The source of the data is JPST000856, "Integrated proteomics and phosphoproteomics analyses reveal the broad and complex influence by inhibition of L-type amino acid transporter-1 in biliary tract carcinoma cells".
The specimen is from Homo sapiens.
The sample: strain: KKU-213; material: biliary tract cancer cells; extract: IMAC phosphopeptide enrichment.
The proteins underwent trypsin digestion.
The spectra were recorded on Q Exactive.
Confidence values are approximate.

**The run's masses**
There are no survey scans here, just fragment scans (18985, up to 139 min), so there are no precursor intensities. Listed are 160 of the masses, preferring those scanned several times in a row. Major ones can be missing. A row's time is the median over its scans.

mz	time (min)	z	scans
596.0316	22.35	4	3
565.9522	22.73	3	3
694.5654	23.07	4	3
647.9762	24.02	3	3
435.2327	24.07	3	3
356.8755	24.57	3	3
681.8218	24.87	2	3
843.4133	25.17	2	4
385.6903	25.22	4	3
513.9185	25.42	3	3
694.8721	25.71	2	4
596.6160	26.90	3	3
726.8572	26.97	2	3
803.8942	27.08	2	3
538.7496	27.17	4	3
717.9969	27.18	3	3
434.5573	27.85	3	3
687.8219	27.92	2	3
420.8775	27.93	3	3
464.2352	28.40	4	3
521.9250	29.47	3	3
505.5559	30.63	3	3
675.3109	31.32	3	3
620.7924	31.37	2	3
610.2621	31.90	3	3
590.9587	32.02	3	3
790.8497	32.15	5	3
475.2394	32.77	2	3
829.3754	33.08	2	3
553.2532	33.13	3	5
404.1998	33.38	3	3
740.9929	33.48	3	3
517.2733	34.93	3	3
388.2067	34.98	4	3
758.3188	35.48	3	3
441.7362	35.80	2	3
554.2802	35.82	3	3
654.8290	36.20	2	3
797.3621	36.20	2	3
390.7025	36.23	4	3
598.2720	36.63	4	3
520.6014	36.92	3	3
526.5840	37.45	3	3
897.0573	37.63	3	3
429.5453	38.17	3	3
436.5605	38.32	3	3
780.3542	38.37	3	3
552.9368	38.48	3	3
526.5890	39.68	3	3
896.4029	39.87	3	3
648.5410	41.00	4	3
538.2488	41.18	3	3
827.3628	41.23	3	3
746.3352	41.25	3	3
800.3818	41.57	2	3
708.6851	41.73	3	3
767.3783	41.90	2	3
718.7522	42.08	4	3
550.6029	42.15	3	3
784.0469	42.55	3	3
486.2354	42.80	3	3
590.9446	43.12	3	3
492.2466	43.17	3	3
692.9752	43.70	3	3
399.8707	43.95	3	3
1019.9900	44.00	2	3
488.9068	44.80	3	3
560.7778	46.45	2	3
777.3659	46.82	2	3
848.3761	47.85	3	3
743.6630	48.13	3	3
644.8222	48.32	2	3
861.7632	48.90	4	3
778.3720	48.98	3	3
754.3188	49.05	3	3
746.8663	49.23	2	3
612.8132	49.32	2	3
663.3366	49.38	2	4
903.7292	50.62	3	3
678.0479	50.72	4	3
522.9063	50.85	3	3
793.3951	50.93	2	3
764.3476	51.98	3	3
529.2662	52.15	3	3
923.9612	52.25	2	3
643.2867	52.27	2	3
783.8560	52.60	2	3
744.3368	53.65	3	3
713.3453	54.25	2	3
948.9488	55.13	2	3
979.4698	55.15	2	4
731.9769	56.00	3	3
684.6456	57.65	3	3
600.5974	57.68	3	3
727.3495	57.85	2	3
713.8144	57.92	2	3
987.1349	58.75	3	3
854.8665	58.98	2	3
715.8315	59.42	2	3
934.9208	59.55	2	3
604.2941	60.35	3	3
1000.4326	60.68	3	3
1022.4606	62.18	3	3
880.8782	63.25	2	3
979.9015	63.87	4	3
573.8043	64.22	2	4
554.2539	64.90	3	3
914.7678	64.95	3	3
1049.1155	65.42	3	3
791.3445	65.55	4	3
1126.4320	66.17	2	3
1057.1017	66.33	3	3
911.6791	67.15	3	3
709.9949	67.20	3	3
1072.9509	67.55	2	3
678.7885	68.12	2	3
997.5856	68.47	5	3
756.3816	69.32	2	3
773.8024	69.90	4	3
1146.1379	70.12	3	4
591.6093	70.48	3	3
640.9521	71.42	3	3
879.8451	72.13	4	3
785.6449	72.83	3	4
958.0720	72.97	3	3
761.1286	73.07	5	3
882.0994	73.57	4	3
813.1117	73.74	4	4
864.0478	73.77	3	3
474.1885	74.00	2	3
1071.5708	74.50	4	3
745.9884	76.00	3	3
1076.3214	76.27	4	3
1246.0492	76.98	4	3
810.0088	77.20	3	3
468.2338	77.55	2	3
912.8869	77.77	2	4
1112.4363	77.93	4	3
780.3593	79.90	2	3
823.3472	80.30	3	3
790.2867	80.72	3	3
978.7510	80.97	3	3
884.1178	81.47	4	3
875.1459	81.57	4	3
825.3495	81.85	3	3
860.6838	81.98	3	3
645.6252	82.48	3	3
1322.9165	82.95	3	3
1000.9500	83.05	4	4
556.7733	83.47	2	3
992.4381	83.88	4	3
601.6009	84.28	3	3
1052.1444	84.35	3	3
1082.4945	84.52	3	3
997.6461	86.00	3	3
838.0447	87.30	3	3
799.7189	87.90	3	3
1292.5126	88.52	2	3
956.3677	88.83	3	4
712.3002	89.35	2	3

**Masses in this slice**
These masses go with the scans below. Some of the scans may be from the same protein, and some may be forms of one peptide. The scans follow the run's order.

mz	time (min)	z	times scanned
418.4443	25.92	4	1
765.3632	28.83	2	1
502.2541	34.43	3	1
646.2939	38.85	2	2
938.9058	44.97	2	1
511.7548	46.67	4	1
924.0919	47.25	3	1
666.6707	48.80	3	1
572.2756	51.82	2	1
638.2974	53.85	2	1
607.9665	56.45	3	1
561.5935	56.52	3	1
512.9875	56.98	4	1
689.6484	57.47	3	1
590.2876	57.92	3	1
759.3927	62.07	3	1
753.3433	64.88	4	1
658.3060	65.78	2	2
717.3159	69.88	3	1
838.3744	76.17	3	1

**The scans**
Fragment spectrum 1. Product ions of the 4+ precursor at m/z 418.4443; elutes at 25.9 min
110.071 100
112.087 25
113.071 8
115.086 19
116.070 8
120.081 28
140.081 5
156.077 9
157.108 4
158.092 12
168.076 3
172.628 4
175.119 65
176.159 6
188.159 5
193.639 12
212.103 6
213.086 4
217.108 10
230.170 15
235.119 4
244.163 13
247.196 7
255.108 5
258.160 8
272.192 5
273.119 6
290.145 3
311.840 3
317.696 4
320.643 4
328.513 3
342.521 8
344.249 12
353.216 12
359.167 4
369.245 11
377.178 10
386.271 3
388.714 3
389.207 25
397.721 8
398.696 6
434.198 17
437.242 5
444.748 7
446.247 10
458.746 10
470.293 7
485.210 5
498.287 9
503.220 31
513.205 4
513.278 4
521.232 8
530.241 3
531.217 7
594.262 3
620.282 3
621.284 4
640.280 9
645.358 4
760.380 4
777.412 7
Assigned peaks: 175.119 [y1 +R], 290.145 [y2 +D], 377.178 [y3 +S], 434.198 [y4 +G], 386.271 [b1 +[TMT6plex]-R], 193.639 [b1^2], 258.160 [b2^2 +E], 777.412 [b4 +FD], 389.207 [b4^2], 311.840 [b5^3 +R], 157.108 [y1-H2O], 158.092 [y1-NH3], 273.119 [y2-NH3], 359.167 [y3-H2O], 503.220 [y5-H3PO4], 640.280 [y6-H3PO4], 320.643 [y6-H3PO4^2], 398.696 [y7-H3PO4^2], 594.262 [y10-H3PO4^2], 498.287 [b2-NH3], 645.358 [b3-NH3], 760.380 [b4-NH3], 458.746 [b5-NH3^2], 110.071 [immonium H], 112.087 [immonium R-NH3], 120.081 [immonium F], 230.170 [whole tag]
Top candidate: [TMT6plex]-REFDRHS[Phospho]GSDR
Conf.: firm
Competing matches: none close

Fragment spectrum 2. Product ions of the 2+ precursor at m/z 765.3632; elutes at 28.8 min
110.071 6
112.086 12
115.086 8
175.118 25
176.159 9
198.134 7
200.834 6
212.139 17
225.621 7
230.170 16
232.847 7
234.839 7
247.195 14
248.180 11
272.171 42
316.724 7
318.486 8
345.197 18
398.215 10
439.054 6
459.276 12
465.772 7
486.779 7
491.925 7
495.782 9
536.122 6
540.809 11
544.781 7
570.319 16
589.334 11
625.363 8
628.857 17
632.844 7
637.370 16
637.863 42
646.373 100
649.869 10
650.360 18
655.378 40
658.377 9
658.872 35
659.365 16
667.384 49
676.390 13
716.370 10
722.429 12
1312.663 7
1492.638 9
Assigned peaks: none
Top candidate: no peptide assigned

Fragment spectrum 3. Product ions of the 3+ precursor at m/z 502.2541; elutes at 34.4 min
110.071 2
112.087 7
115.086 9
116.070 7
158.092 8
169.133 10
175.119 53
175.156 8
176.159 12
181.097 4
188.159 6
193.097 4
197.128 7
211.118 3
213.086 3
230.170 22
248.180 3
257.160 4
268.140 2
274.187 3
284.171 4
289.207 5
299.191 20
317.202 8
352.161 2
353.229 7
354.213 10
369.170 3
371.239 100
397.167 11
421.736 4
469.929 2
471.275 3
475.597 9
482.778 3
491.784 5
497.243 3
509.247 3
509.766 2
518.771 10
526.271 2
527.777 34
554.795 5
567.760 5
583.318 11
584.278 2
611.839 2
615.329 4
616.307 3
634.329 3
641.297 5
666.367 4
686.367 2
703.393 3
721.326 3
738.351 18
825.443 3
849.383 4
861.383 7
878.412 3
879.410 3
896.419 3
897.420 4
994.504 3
Assigned peaks: 175.119 [y1 +R], 274.187 [y2 +V], 371.239 [y3 +P], 583.318 [y5 +PD], 554.795 [y11^2], 397.167 [b1 +[TMT6plex]-S[Phospho]], 567.760 [b9^2], 158.092 [y1-NH3], 257.160 [y2-NH3], 353.229 [y3-H2O], 354.213 [y3-NH3], 994.504 [y10-NH3], 518.771 [b9-H3PO4^2], 369.170 [a1], 169.133 [internal-PV-CO], 197.128 [internal-PV], 213.086 [internal-PD], 526.271 [internal-PGSGAR], 112.087 [immonium R-NH3], 230.170 [whole tag]
Top candidate: [TMT6plex]-S[Phospho]PGSGARPDPVR
Conf.: fair
Competing matches: none close

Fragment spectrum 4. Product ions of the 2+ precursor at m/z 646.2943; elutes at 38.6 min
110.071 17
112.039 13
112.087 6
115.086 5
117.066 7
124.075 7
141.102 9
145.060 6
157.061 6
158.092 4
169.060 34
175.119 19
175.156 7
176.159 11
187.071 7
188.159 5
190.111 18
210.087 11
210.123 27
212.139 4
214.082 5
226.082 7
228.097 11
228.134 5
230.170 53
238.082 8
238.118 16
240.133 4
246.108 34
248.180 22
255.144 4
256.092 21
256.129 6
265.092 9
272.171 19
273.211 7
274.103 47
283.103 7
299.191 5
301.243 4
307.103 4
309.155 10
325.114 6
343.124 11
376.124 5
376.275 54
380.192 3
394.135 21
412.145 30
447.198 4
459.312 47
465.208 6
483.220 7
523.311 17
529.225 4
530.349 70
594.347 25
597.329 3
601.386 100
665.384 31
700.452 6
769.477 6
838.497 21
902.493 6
Assigned peaks: 376.275 [y1 +K[TMT6plex]], 523.311 [y2 +M[Oxidation]], 594.347 [y3 +A], 665.384 [y4 +A], 187.071 [b2 +[Acetyl]-SG], 274.103 [b3 +S], 459.312 [y2-CH4SO], 530.349 [y3-CH4SO], 601.386 [y4-CH4SO], 700.452 [y5-CH4SO], 169.060 [b2-H2O], 256.092 [b3-H2O], 343.124 [b4-H2O], 529.225 [b6-H3PO4], 246.108 [a3], 230.170 [whole tag]
Top candidate: [Acetyl]-SGSSS[Phospho]VAAM[Oxidation]K[TMT6plex]
Conf.: fair
Competing matches: [Acetyl]-SGSS[Phospho]SVAAM[Oxidation]K[TMT6plex] [speculative]

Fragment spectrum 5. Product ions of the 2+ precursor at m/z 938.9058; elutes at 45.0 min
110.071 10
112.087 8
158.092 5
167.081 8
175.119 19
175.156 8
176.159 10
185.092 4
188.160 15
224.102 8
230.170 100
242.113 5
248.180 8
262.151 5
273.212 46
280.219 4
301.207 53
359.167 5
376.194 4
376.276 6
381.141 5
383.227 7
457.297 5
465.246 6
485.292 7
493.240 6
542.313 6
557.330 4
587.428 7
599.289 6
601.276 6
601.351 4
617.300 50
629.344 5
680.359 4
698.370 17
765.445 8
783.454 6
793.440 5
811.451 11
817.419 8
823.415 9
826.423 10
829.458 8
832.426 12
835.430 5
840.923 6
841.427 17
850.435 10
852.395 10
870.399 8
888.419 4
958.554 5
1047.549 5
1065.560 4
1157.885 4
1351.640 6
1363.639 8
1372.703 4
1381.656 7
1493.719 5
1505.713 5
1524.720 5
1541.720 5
Assigned peaks: 175.119 [y1 +R], 262.151 [y2 +S], 376.194 [y3 +N], 617.300 [y6 +PGS], 301.207 [b1 +[TMT6plex]-A], 485.292 [b3 +PS], 542.313 [b4 +G], 629.344 [b5 +S], 158.092 [y1-NH3], 359.167 [y3-NH3], 599.289 [y6-H2O], 870.399 [y9-H3PO4], 698.370 [b6-H3PO4], 811.451 [b7-H3PO4], 273.212 [a1], 457.297 [a3], 601.351 [a5], 224.102 [internal-PSG-H2O], 242.113 [internal-PSG], 112.087 [immonium R-NH3], 230.170 [whole tag]
Top candidate: [TMT6plex]-APSGSS[Phospho]LPSS[Phospho]PGSNSR
Conf.: tentative
Competing matches: [TMT6plex]-APSGSSLPS[Phospho]S[Phospho]PGSNSR [speculative]; [TMT6plex]-APSGSS[Phospho]LPS[Phospho]SPGSNSR [speculative]

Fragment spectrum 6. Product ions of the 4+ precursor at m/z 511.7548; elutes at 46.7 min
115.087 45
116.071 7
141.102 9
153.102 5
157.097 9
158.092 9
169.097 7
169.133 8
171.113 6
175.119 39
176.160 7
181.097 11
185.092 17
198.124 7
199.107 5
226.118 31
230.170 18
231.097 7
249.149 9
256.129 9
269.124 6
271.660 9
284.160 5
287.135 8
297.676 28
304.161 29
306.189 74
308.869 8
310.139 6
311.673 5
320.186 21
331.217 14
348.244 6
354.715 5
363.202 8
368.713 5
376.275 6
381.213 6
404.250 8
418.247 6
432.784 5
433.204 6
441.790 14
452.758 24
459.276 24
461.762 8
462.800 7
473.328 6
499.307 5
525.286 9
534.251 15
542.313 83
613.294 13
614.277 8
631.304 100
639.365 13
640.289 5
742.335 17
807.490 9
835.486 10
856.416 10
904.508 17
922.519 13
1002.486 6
Assigned peaks: 175.119 [y1 +R], 304.161 [y2 +E], 433.204 [y3 +E], 534.251 [y4 +T], 631.304 [y5 +P], 856.416 [y7 +PQ], 331.217 [b1 +[TMT6plex]-T], 459.276 [b2 +Q], 640.289 [b3 +T[Phospho]], 158.092 [y1-NH3], 287.135 [y2-NH3], 613.294 [y5-H2O], 614.277 [y5-NH3], 742.335 [y6-NH3], 542.313 [b3-H3PO4], 639.365 [b4-H3PO4], 835.486 [b6-H3PO4], 922.519 [b7-H3PO4], 1002.486 [b7-H2O], 141.102 [internal-PA-CO], 157.097 [internal-SP-CO], 169.097 [internal-PA], 171.113 [internal-PT-CO], 181.097 [internal-PT-H2O], 185.092 [internal-SP], 198.124 [internal-PQ-CO], 199.107 [internal-PT], 226.118 [internal-PQ], 231.097 [internal-TE], 256.129 [internal-SPA], 284.160 [internal-PVS], 381.213 [internal-PPVS], 230.170 [whole tag]
Top candidate: [TMT6plex]-TQT[Phospho]PPVSPAPQPTEER
Conf.: firm
Competing matches: none close

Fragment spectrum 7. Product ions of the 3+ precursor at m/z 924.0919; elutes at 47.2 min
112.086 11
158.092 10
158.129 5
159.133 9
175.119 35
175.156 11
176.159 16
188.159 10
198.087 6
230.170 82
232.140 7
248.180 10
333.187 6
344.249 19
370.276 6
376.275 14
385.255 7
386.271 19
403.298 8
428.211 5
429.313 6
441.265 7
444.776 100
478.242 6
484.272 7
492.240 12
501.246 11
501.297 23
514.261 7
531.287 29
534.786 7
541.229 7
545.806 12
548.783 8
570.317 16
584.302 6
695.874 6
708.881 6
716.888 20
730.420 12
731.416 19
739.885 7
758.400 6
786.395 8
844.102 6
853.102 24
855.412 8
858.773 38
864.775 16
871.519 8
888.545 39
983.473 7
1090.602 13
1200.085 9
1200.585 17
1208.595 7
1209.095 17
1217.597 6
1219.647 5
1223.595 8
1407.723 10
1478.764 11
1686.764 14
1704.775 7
Assigned peaks: 175.119 [y1 +R], 232.140 [y2 +G], 333.187 [y3 +T], 531.287 [y5 +PT], 888.545 [y6 +K[TMT6plex]], 444.776 [y6^2], 1090.602 [y8 +SD], 545.806 [y8^2], 1219.647 [y9 +E], 1407.723 [y11 +ST], 1478.764 [y12 +A], 739.885 [y12^2], 386.271 [b1 +[TMT6plex]-R], 501.297 [b2 +D], 158.092 [y1-NH3], 514.261 [y5-NH3], 871.519 [y6-NH3], 484.272 [b2-NH3], 570.317 [b3-H3PO4], 786.395 [b5-H3PO4], 541.229 [b7-H3PO4^2], 112.086 [immonium R-NH3], 230.170 [whole tag]
Top candidate: [TMT6plex]-RDS[Phospho]SES[Phospho]QLASTESDK[TMT6plex]PTTGR
Conf.: fair
Competing matches: [TMT6plex]-RDSS[Phospho]ES[Phospho]QLASTESDK[TMT6plex]PTTGR [speculative]; [TMT6plex]-RDS[Phospho]S[Phospho]ESQLASTESDK[TMT6plex]PTTGR [speculative]

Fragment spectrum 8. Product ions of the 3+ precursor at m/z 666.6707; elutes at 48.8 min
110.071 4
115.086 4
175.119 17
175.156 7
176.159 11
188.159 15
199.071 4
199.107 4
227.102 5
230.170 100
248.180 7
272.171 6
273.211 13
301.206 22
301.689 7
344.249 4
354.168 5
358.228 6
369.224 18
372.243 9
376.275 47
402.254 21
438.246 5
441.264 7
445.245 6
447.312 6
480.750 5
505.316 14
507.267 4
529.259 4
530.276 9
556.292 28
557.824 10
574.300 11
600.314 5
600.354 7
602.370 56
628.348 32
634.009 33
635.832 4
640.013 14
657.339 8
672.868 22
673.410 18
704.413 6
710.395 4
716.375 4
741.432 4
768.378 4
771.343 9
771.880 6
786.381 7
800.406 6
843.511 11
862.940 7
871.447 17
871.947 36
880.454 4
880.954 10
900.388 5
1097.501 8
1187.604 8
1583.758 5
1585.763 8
Assigned peaks: 376.275 [y1 +K[TMT6plex]], 505.316 [y2 +E], 602.370 [y3 +P], 301.689 [y3^2], 673.410 [y4 +A], 843.511 [y6 +GL], 557.824 [y8^2 +RD], 672.868 [y10^2 +TE], 301.206 [b1 +[TMT6plex]-A], 372.243 [b2 +A], 800.406 [y13-H3PO4^2], 441.264 [b3-H3PO4], 556.292 [b4-H3PO4], 657.339 [b5-H3PO4], 786.381 [b6-H3PO4], 529.259 [b8-H3PO4^2], 273.211 [a1], 344.249 [a2], 634.009 [prec-H3PO4^3], 230.170 [whole tag]
Top candidate: [TMT6plex]-AAS[Phospho]DTERDGLAPEK[TMT6plex]
Conf.: good
Competing matches: [TMT6plex]-AASDT[Phospho]ERDGLAPEK[TMT6plex] [speculative]

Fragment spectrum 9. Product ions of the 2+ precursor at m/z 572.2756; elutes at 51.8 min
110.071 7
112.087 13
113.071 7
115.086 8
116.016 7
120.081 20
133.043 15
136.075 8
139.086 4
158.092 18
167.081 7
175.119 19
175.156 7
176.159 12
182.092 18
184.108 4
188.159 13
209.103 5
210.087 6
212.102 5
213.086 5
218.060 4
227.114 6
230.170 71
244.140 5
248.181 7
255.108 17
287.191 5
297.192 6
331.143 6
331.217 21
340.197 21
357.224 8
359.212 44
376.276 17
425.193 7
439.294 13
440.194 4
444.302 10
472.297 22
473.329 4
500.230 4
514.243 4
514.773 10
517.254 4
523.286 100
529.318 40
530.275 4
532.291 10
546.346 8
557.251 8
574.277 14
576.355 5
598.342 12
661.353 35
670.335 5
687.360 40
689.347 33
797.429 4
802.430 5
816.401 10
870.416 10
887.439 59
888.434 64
Assigned peaks: 175.119 [y1 +R], 359.212 [b1 +[TMT6plex]-E], 472.297 [b2 +L], 529.318 [b3 +G], 689.347 [b4 +C[Carbamidomethyl]], 802.430 [b5 +L], 158.092 [y1-NH3], 244.140 [y2-H3PO4], 357.224 [y3-H3PO4], 517.254 [y4-H3PO4], 574.277 [y5-H3PO4], 687.360 [y6-H3PO4], 331.217 [a1], 444.302 [a2], 661.353 [a4], 523.286 [prec-H3PO4^2], 331.143 [internal-LGC[Carbamidomethyl]], 112.087 [immonium R-NH3], 133.043 [immonium C(cam)], 230.170 [whole tag]
Top candidate: [TMT6plex]-ELGC[Carbamidomethyl]LS[Phospho]R
Conf.: firm
Competing matches: none close

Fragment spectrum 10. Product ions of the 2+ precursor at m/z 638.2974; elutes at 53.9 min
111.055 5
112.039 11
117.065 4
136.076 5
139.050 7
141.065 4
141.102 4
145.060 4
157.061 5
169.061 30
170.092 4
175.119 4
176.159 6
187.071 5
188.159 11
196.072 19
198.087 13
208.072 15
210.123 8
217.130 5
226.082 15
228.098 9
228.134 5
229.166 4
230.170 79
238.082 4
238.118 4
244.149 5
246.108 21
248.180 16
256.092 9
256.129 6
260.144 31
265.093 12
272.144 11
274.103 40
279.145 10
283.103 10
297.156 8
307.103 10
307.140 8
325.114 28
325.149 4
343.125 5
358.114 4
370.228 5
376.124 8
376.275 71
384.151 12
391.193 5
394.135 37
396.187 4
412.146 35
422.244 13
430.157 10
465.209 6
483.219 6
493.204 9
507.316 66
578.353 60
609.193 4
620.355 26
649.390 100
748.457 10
Assigned peaks: 376.275 [y1 +K[TMT6plex]], 507.316 [y2 +M], 578.353 [y3 +A], 649.390 [y4 +A], 748.457 [y5 +V], 187.071 [b2 +[Acetyl]-SG], 274.103 [b3 +S], 169.061 [b2-H2O], 256.092 [b3-H2O], 343.125 [b4-H3PO4], 430.157 [b5-H3PO4], 609.193 [b6-H2O], 246.108 [a3], 117.065 [internal-GS-CO], 145.060 [internal-GS], 230.170 [whole tag]
Top candidate: [Acetyl]-SGSS[Phospho]SVAAMK[TMT6plex]
Conf.: fair
Competing matches: [Acetyl]-SGSSS[Phospho]VAAMK[TMT6plex] [speculative]

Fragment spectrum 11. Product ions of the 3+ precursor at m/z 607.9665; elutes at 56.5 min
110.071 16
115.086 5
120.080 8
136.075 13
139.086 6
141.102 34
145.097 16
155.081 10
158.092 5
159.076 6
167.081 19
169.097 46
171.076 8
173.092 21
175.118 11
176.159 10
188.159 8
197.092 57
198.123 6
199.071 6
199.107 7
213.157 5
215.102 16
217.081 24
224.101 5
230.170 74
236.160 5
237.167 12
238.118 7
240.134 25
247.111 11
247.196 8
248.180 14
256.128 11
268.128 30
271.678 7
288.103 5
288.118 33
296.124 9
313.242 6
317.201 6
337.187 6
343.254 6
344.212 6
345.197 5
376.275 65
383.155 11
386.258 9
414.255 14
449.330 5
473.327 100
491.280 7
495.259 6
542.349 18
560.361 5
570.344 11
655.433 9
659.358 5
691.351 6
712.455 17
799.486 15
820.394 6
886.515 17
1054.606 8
Assigned peaks: 376.275 [y1 +K[TMT6plex]], 473.327 [y2 +P], 237.167 [y2^2], 215.102 [b2 +[Acetyl]-AT], 542.349 [y3-H3PO4], 271.678 [y3-H3PO4^2], 655.433 [y4-H3PO4], 712.455 [y5-H3PO4], 799.486 [y6-H3PO4], 886.515 [y7-H3PO4], 1054.606 [y9-H3PO4], 197.092 [b2-H2O], 268.128 [b3-H2O], 383.155 [b4-H2O], 820.394 [b9-H2O], 238.118 [internal-PAS-H2O], 240.134 [internal-APA], 256.128 [internal-PAS], 288.118 [internal-TAD], 337.187 [internal-PAPA], 230.170 [whole tag]
Top candidate: [Acetyl]-ATADTPAPASSGLS[Phospho]PK[TMT6plex]
Conf.: firm
Competing matches: none close

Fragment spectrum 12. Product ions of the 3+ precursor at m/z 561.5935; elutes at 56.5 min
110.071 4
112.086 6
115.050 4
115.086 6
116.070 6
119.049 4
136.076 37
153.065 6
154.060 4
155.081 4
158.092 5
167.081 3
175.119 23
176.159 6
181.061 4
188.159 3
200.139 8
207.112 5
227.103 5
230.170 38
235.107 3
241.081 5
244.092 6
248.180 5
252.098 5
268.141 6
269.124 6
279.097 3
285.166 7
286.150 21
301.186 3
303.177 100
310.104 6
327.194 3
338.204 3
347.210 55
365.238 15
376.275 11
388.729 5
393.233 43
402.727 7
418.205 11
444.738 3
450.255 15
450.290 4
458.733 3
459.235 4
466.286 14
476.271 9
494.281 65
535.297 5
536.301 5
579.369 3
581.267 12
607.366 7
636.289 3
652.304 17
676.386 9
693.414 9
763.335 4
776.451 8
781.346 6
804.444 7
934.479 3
Assigned peaks: 175.119 [y1 +R], 303.177 [y2 +Q], 418.205 [y3 +D], 581.267 [y4 +Y], 652.304 [y5 +A], 781.346 [y6 +E], 393.233 [b1 +[TMT6plex]-Y], 494.281 [b2 +T], 607.366 [b3 +I], 158.092 [y1-NH3], 285.166 [y2-H2O], 286.150 [y2-NH3], 763.335 [y6-H2O], 476.271 [b2-H2O], 676.386 [b4-H3PO4], 804.444 [b5-H3PO4], 365.238 [a1], 466.286 [a2], 579.369 [a3], 207.112 [internal-AY-CO], 235.107 [internal-AY], 244.092 [internal-DQ], 279.097 [internal-YD], 112.086 [immonium R-NH3], 136.076 [immonium Y], 230.170 [whole tag]
Top candidate: [TMT6plex]-YTIS[Phospho]QEAYDQR
Conf.: firm
Competing matches: none close

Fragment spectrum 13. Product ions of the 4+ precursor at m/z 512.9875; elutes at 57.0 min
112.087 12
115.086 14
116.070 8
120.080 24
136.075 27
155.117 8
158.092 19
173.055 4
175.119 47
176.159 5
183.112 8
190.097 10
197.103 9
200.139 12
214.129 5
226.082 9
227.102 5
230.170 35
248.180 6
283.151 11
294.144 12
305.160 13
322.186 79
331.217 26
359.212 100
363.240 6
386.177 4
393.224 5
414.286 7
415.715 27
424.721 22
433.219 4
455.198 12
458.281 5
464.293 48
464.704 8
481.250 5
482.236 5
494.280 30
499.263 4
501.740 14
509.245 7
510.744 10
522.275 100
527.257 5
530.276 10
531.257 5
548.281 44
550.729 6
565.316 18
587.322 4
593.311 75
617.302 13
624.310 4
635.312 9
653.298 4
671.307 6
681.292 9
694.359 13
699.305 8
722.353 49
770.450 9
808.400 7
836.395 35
Assigned peaks: 175.119 [y1 +R], 322.186 [y2 +F], 548.281 [y4 +PE], 464.704 [y7^2 +GRS[Phospho]], 550.729 [y9^2 +GD], 359.212 [b1 +[TMT6plex]-E], 522.275 [b2 +Y], 593.311 [b3 +A], 722.353 [b4 +E], 836.395 [b5 +N], 158.092 [y1-NH3], 305.160 [y2-NH3], 433.219 [y3-H2O], 530.276 [y4-H2O], 531.257 [y4-NH3], 617.302 [y5-H3PO4], 415.715 [y7-H3PO4^2], 501.740 [y9-H3PO4^2], 331.217 [a1], 494.280 [a2], 565.316 [a3], 694.359 [a4], 808.400 [a5], 173.055 [internal-GD], 214.129 [internal-GR], 227.102 [internal-PE], 386.177 [internal-GDGR], 112.087 [immonium R-NH3], 120.080 [immonium F], 136.075 [immonium Y], 230.170 [whole tag]
Top candidate: [TMT6plex]-EYAENIGDGRS[Phospho]PEFR
Conf.: firm
Competing matches: none close

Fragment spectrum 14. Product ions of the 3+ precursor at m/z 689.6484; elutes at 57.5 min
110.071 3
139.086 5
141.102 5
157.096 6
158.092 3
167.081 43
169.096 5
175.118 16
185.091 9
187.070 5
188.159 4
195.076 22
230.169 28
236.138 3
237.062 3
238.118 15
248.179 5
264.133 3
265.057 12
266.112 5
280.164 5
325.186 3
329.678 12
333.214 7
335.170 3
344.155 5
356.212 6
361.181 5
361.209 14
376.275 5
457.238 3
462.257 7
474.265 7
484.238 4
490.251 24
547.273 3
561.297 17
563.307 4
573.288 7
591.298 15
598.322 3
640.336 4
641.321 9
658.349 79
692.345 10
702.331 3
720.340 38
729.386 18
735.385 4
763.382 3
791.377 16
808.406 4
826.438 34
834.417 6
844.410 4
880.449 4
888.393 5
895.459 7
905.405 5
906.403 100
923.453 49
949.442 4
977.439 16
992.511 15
Assigned peaks: 175.118 [y1 +R], 361.181 [y3 +GE], 474.265 [y4 +L], 561.297 [y5 +S], 658.349 [y6 +P], 329.678 [y6^2], 729.386 [y7 +A], 826.438 [y8 +P], 361.209 [b1 +[TMT6plex]-M], 490.251 [b2 +E], 591.298 [b3 +T], 720.340 [b4 +E], 791.377 [b5 +A], 906.403 [b6 +D], 977.439 [b7 +A], 158.092 [y1-NH3], 344.155 [y3-NH3], 457.238 [y4-NH3], 640.336 [y6-H2O], 641.321 [y6-NH3], 895.459 [y9-H3PO4], 992.511 [y10-H3PO4], 573.288 [b3-H2O], 702.331 [b4-H2O], 888.393 [b6-H2O], 333.214 [a1], 462.257 [a2], 563.307 [a3], 692.345 [a4], 763.382 [a5], 949.442 [a7], 141.102 [internal-AP-CO], 157.096 [internal-PS-CO], 167.081 [internal-PS-H2O], 169.096 [internal-AP], 185.091 [internal-PS], 187.070 [internal-AD], 237.062 [internal-PS[Phospho]-CO], 265.057 [internal-PS[Phospho]], 484.238 [internal-PSLGE], 230.169 [whole tag]
Top candidate: [TMT6plex]-METEADAPS[Phospho]PAPSLGER
Conf.: firm
Competing matches: none close

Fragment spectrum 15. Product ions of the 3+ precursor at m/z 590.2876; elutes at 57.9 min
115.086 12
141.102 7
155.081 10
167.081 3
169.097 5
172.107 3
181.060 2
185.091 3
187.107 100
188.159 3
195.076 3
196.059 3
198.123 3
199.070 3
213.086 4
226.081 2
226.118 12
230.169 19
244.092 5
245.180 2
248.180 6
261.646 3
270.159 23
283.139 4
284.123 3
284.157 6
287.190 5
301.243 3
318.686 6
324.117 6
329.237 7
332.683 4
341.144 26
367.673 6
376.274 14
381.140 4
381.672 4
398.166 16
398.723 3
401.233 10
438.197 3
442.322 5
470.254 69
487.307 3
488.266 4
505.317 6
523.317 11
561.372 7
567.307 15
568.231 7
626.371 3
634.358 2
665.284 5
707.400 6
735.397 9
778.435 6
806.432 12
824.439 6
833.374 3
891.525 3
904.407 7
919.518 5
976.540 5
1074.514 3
Assigned peaks: 187.107 [y2 +PA], 287.190 [b1 +[TMT6plex]-G], 401.233 [b2 +N], 568.231 [b3 +S[Phospho]], 665.284 [b4 +P], 833.374 [b6 +PA], 904.407 [b7 +A], 1074.514 [b9 +LG], 169.097 [y2-H2O], 470.254 [b3-H3PO4], 567.307 [b4-H3PO4], 735.397 [b6-H3PO4], 806.432 [b7-H3PO4], 919.518 [b8-H3PO4], 976.540 [b9-H3PO4], 155.081 [internal-GP], 185.091 [internal-DP-CO], 198.123 [internal-PQ-CO], 213.086 [internal-DP], 226.118 [internal-PQ], 244.092 [internal-QD], 283.139 [internal-GPQ], 284.123 [internal-DPA], 341.144 [internal-PQD], 398.166 [internal-GPQD], 438.197 [internal-PQDP], 230.169 [whole tag]
Top candidate: [TMT6plex]-GNS[Phospho]PPAALGPQDPAPA
Conf.: firm
Competing matches: none close

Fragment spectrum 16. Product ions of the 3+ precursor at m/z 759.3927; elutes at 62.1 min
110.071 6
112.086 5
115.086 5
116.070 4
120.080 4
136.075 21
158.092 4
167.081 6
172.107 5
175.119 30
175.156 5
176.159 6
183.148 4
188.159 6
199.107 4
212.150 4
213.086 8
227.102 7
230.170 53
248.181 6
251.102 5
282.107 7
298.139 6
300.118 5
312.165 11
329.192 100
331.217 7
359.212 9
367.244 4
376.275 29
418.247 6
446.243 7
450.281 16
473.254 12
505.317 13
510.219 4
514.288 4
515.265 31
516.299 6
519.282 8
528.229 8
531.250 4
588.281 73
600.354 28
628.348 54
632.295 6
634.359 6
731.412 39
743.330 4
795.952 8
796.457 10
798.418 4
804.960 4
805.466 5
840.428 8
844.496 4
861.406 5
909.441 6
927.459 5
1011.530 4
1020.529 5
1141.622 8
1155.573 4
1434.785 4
Assigned peaks: 376.275 [y1 +K[TMT6plex]], 505.317 [y2 +E], 634.359 [y3 +E], 731.412 [y4 +P], 844.496 [y5 +L], 1141.622 [y8 +PEA], 359.212 [b1 +[TMT6plex]-E], 473.254 [b2 +N], 588.281 [b3 +D], 798.418 [b5 +PL], 795.952 [y12-H3PO4^2], 519.282 [b7-H3PO4^2], 331.217 [a1], 298.139 [internal-PEA], 367.244 [internal-PLR], 112.086 [immonium R-NH3], 230.170 [whole tag], 796.457 [y12-H3PO4^2+i]
Top candidate: [TMT6plex]-ENDPLRT[Phospho]PEALPEEK[TMT6plex]
Conf.: firm
Competing matches: none close

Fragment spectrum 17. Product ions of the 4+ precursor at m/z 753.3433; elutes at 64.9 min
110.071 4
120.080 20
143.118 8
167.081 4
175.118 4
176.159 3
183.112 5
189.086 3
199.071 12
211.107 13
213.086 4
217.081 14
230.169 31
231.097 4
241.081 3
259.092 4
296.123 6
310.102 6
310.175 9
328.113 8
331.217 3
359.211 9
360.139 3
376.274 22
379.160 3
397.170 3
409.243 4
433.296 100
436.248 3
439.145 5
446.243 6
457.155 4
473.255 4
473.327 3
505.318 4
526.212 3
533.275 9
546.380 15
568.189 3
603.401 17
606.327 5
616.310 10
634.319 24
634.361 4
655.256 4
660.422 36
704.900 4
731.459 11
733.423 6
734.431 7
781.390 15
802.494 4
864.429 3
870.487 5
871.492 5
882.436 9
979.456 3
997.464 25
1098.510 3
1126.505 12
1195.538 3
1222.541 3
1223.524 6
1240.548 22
Assigned peaks: 376.274 [y1 +K[TMT6plex]], 433.296 [y2 +G], 546.380 [y3 +I], 603.401 [y4 +G], 660.422 [y5 +G], 731.459 [y6 +A], 802.494 [y7 +A], 359.211 [b1 +[TMT6plex]-E], 446.243 [b2 +S], 533.275 [b3 +S], 634.319 [b4 +T], 781.390 [b5 +F], 882.436 [b6 +T], 997.464 [b7 +D], 1126.505 [b8 +E], 1240.548 [b9 +N], 616.310 [b4-H2O], 864.429 [b6-H2O], 979.456 [b7-H2O], 1222.541 [b9-H2O], 1223.524 [b9-NH3], 331.217 [a1], 606.327 [a4], 1098.510 [a8], 189.086 [internal-ST], 199.071 [internal-TD-H2O], 213.086 [internal-ET-H2O], 217.081 [internal-TD], 231.097 [internal-ET], 241.081 [internal-EE-H2O], 259.092 [internal-EE], 360.139 [internal-ETE], 120.080 [immonium F], 230.169 [whole tag]
Top candidate: [TMT6plex]-ESSTFTDENPS[Phospho]ETEESEAAGGIGK[TMT6plex]
Conf.: tentative
Competing matches: [TMT6plex]-ESSTFTDENPSETEES[Phospho]EAAGGIGK[TMT6plex] [speculative]; [TMT6plex]-ESSTFTDENPSET[Phospho]EESEAAGGIGK[TMT6plex] [speculative]

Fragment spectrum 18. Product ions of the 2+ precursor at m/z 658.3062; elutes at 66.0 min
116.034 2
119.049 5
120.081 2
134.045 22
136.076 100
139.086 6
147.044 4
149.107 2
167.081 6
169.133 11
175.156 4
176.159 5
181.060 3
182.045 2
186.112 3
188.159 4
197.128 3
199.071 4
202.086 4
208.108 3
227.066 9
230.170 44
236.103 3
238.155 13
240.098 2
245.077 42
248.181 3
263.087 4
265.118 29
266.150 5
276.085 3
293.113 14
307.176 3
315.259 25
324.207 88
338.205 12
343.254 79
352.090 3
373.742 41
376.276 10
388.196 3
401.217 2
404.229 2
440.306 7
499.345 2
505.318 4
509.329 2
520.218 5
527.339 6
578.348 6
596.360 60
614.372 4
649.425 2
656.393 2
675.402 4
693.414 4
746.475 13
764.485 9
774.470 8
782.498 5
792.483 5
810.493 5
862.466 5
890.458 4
Assigned peaks: 134.045 [y1 +D], 263.087 [y2 +E], 343.254 [b1 +[TMT6plex]-L], 440.306 [b2 +P], 527.339 [b3 +S], 890.458 [b6 +S[Phospho]PV], 116.034 [y1-H2O], 245.077 [y2-H2O], 509.329 [b3-H2O], 596.360 [b4-H3PO4], 693.414 [b5-H3PO4], 792.483 [b6-H3PO4], 315.259 [a1], 499.345 [a3], 862.466 [a6], 169.133 [internal-PV-CO], 197.128 [internal-PV], 265.118 [internal-YE-CO], 293.113 [internal-YE], 352.090 [internal-PSS[Phospho]], 136.076 [immonium Y], 230.170 [whole tag]
Top candidate: [TMT6plex]-LPSS[Phospho]PVYED
Conf.: fair
Competing matches: [TMT6plex]-LPSSPVY[Phospho]ED [speculative]

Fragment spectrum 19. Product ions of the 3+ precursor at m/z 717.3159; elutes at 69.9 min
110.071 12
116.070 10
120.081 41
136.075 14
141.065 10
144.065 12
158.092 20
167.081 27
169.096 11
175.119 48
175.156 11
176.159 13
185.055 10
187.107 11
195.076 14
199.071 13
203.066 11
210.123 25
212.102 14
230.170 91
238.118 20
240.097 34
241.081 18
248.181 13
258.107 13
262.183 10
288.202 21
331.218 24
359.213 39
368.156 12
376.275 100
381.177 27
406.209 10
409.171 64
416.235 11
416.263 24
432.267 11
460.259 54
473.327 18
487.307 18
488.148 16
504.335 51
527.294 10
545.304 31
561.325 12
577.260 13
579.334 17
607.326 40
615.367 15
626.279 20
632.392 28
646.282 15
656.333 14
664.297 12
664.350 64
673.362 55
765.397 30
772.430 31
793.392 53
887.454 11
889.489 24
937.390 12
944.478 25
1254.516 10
Assigned peaks: 175.119 [y1 +R], 288.202 [y2 +L], 416.263 [y3 +Q], 545.304 [y4 +E], 673.362 [y5 +Q], 772.430 [y6 +V], 887.454 [y7 +D], 944.478 [y8 +G], 359.213 [b1 +[TMT6plex]-E], 460.259 [b2 +T], 607.326 [b3 +F], 664.350 [b4 +G], 793.392 [b5 +E], 158.092 [y1-NH3], 527.294 [y4-H2O], 656.333 [y5-NH3], 331.218 [a1], 432.267 [a2], 579.334 [a3], 765.397 [a5], 240.097 [internal-QE-H2O], 258.107 [internal-QE], 120.081 [immonium F], 230.170 [whole tag]
Top candidate: [TMT6plex]-ETFGEMS[Phospho]DGDVQEQLR
Conf.: firm
Competing matches: none close

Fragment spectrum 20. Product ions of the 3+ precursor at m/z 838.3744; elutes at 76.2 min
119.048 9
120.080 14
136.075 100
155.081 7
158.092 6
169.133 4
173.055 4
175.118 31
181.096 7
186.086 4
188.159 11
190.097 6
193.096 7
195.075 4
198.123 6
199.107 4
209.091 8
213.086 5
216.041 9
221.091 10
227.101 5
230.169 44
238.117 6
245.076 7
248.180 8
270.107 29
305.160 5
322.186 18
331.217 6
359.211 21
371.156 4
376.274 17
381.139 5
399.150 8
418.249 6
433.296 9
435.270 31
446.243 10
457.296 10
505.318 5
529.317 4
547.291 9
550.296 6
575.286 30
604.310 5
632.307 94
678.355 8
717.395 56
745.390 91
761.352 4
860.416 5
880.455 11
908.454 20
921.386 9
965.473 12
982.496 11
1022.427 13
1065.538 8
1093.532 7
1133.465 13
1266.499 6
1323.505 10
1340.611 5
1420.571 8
Assigned peaks: 175.118 [y1 +R], 322.186 [y2 +F], 435.270 [y3 +I], 550.296 [y4 +D], 678.355 [y5 +Q], 921.386 [y6 +Y[Phospho]], 1022.427 [y7 +T], 1266.499 [y9 +DE], 1420.571 [y11 +PG], 359.211 [b1 +[TMT6plex]-E], 446.243 [b2 +S], 575.286 [b3 +E], 632.307 [b4 +G], 745.390 [b5 +L], 908.454 [b6 +Y], 965.473 [b7 +G], 1093.532 [b8 +Q], 158.092 [y1-NH3], 305.160 [y2-NH3], 1133.465 [y8-H2O], 331.217 [a1], 418.249 [a2], 547.291 [a3], 604.310 [a4], 717.395 [a5], 880.455 [a6], 1065.538 [a8], 155.081 [internal-PG], 173.055 [internal-GD], 186.086 [internal-GQ], 193.096 [internal-YG-CO], 221.091 [internal-YG], 245.076 [internal-DE], 270.107 [internal-PGD], 399.150 [internal-PGDE], 120.080 [immonium F], 136.075 [immonium Y], 216.041 [immonium Y(ph)], 230.169 [whole tag]
Top candidate: [TMT6plex]-ESEGLYGQPGDETY[Phospho]QDIFR
Conf.: firm
Competing matches: none close

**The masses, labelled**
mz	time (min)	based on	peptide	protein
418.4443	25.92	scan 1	[TMT6plex]-REFDRHS[Phospho]GSDR	SERBP1
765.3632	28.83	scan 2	unassigned	-
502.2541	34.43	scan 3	[TMT6plex]-S[Phospho]PGSGARPDPVR (uncertain)	DDX10, if the peptide is right
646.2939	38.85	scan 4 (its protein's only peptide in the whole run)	[Acetyl]-SGSSS[Phospho]VAAM[Oxidation]K[TMT6plex] (site uncertain)	GNG5 (rests on one peptide)
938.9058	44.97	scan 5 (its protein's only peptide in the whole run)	[TMT6plex]-APSGSS[Phospho]LPSS[Phospho]PGSNSR (site uncertain)	BTBD9 (rests on one peptide)
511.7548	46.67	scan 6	[TMT6plex]-TQT[Phospho]PPVSPAPQPTEER	CTTN
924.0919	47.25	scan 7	[TMT6plex]-RDS[Phospho]SES[Phospho]QLASTESDK[TMT6plex]PTTGR (site uncertain)	ARK2N
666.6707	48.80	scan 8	[TMT6plex]-AAS[Phospho]DTERDGLAPEK[TMT6plex] (site uncertain)	RSRC2
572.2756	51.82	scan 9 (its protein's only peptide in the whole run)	[TMT6plex]-ELGC[Carbamidomethyl]LS[Phospho]R	SAMM50 (rests on one peptide)
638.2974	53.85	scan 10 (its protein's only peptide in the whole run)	[Acetyl]-SGSS[Phospho]SVAAMK[TMT6plex] (site uncertain)	GNG5 (rests on one peptide)
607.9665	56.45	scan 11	[Acetyl]-ATADTPAPASSGLS[Phospho]PK[TMT6plex]	ZFC3H1
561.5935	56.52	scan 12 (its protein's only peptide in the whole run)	[TMT6plex]-YTIS[Phospho]QEAYDQR	TBCB (rests on one peptide)
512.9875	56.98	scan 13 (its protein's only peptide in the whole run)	[TMT6plex]-EYAENIGDGRS[Phospho]PEFR	CTNNBL1 (rests on one peptide)
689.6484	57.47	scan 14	[TMT6plex]-METEADAPS[Phospho]PAPSLGER	CHD3
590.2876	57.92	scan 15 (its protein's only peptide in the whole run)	[TMT6plex]-GNS[Phospho]PPAALGPQDPAPA	CBLC (rests on one peptide)
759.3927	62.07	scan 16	[TMT6plex]-ENDPLRT[Phospho]PEALPEEK[TMT6plex]	ZFC3H1
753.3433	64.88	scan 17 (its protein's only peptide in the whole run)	[TMT6plex]-ESSTFTDENPS[Phospho]ETEESEAAGGIGK[TMT6plex] (site uncertain)	LCOR (rests on one peptide)
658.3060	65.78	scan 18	[TMT6plex]-LPSS[Phospho]PVYED (site uncertain)	CTTN
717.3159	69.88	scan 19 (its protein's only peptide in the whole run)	[TMT6plex]-ETFGEMS[Phospho]DGDVQEQLR	MXRA7 (rests on one peptide)
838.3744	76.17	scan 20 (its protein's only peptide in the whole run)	[TMT6plex]-ESEGLYGQPGDETY[Phospho]QDIFR	ACAP2 (rests on one peptide)

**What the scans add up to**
- Scans 6 and 18: 2 peptides of Src substrate cortactin (CTTN, Q14247). These scans cover residues 399-423 of its 550 residues.
- Scans 11 and 16: 2 peptides of Zinc finger C3H1 domain-containing protein (ZFC3H1, O60293). These scans cover residues 2-17 and 760-774 of its 1989 residues.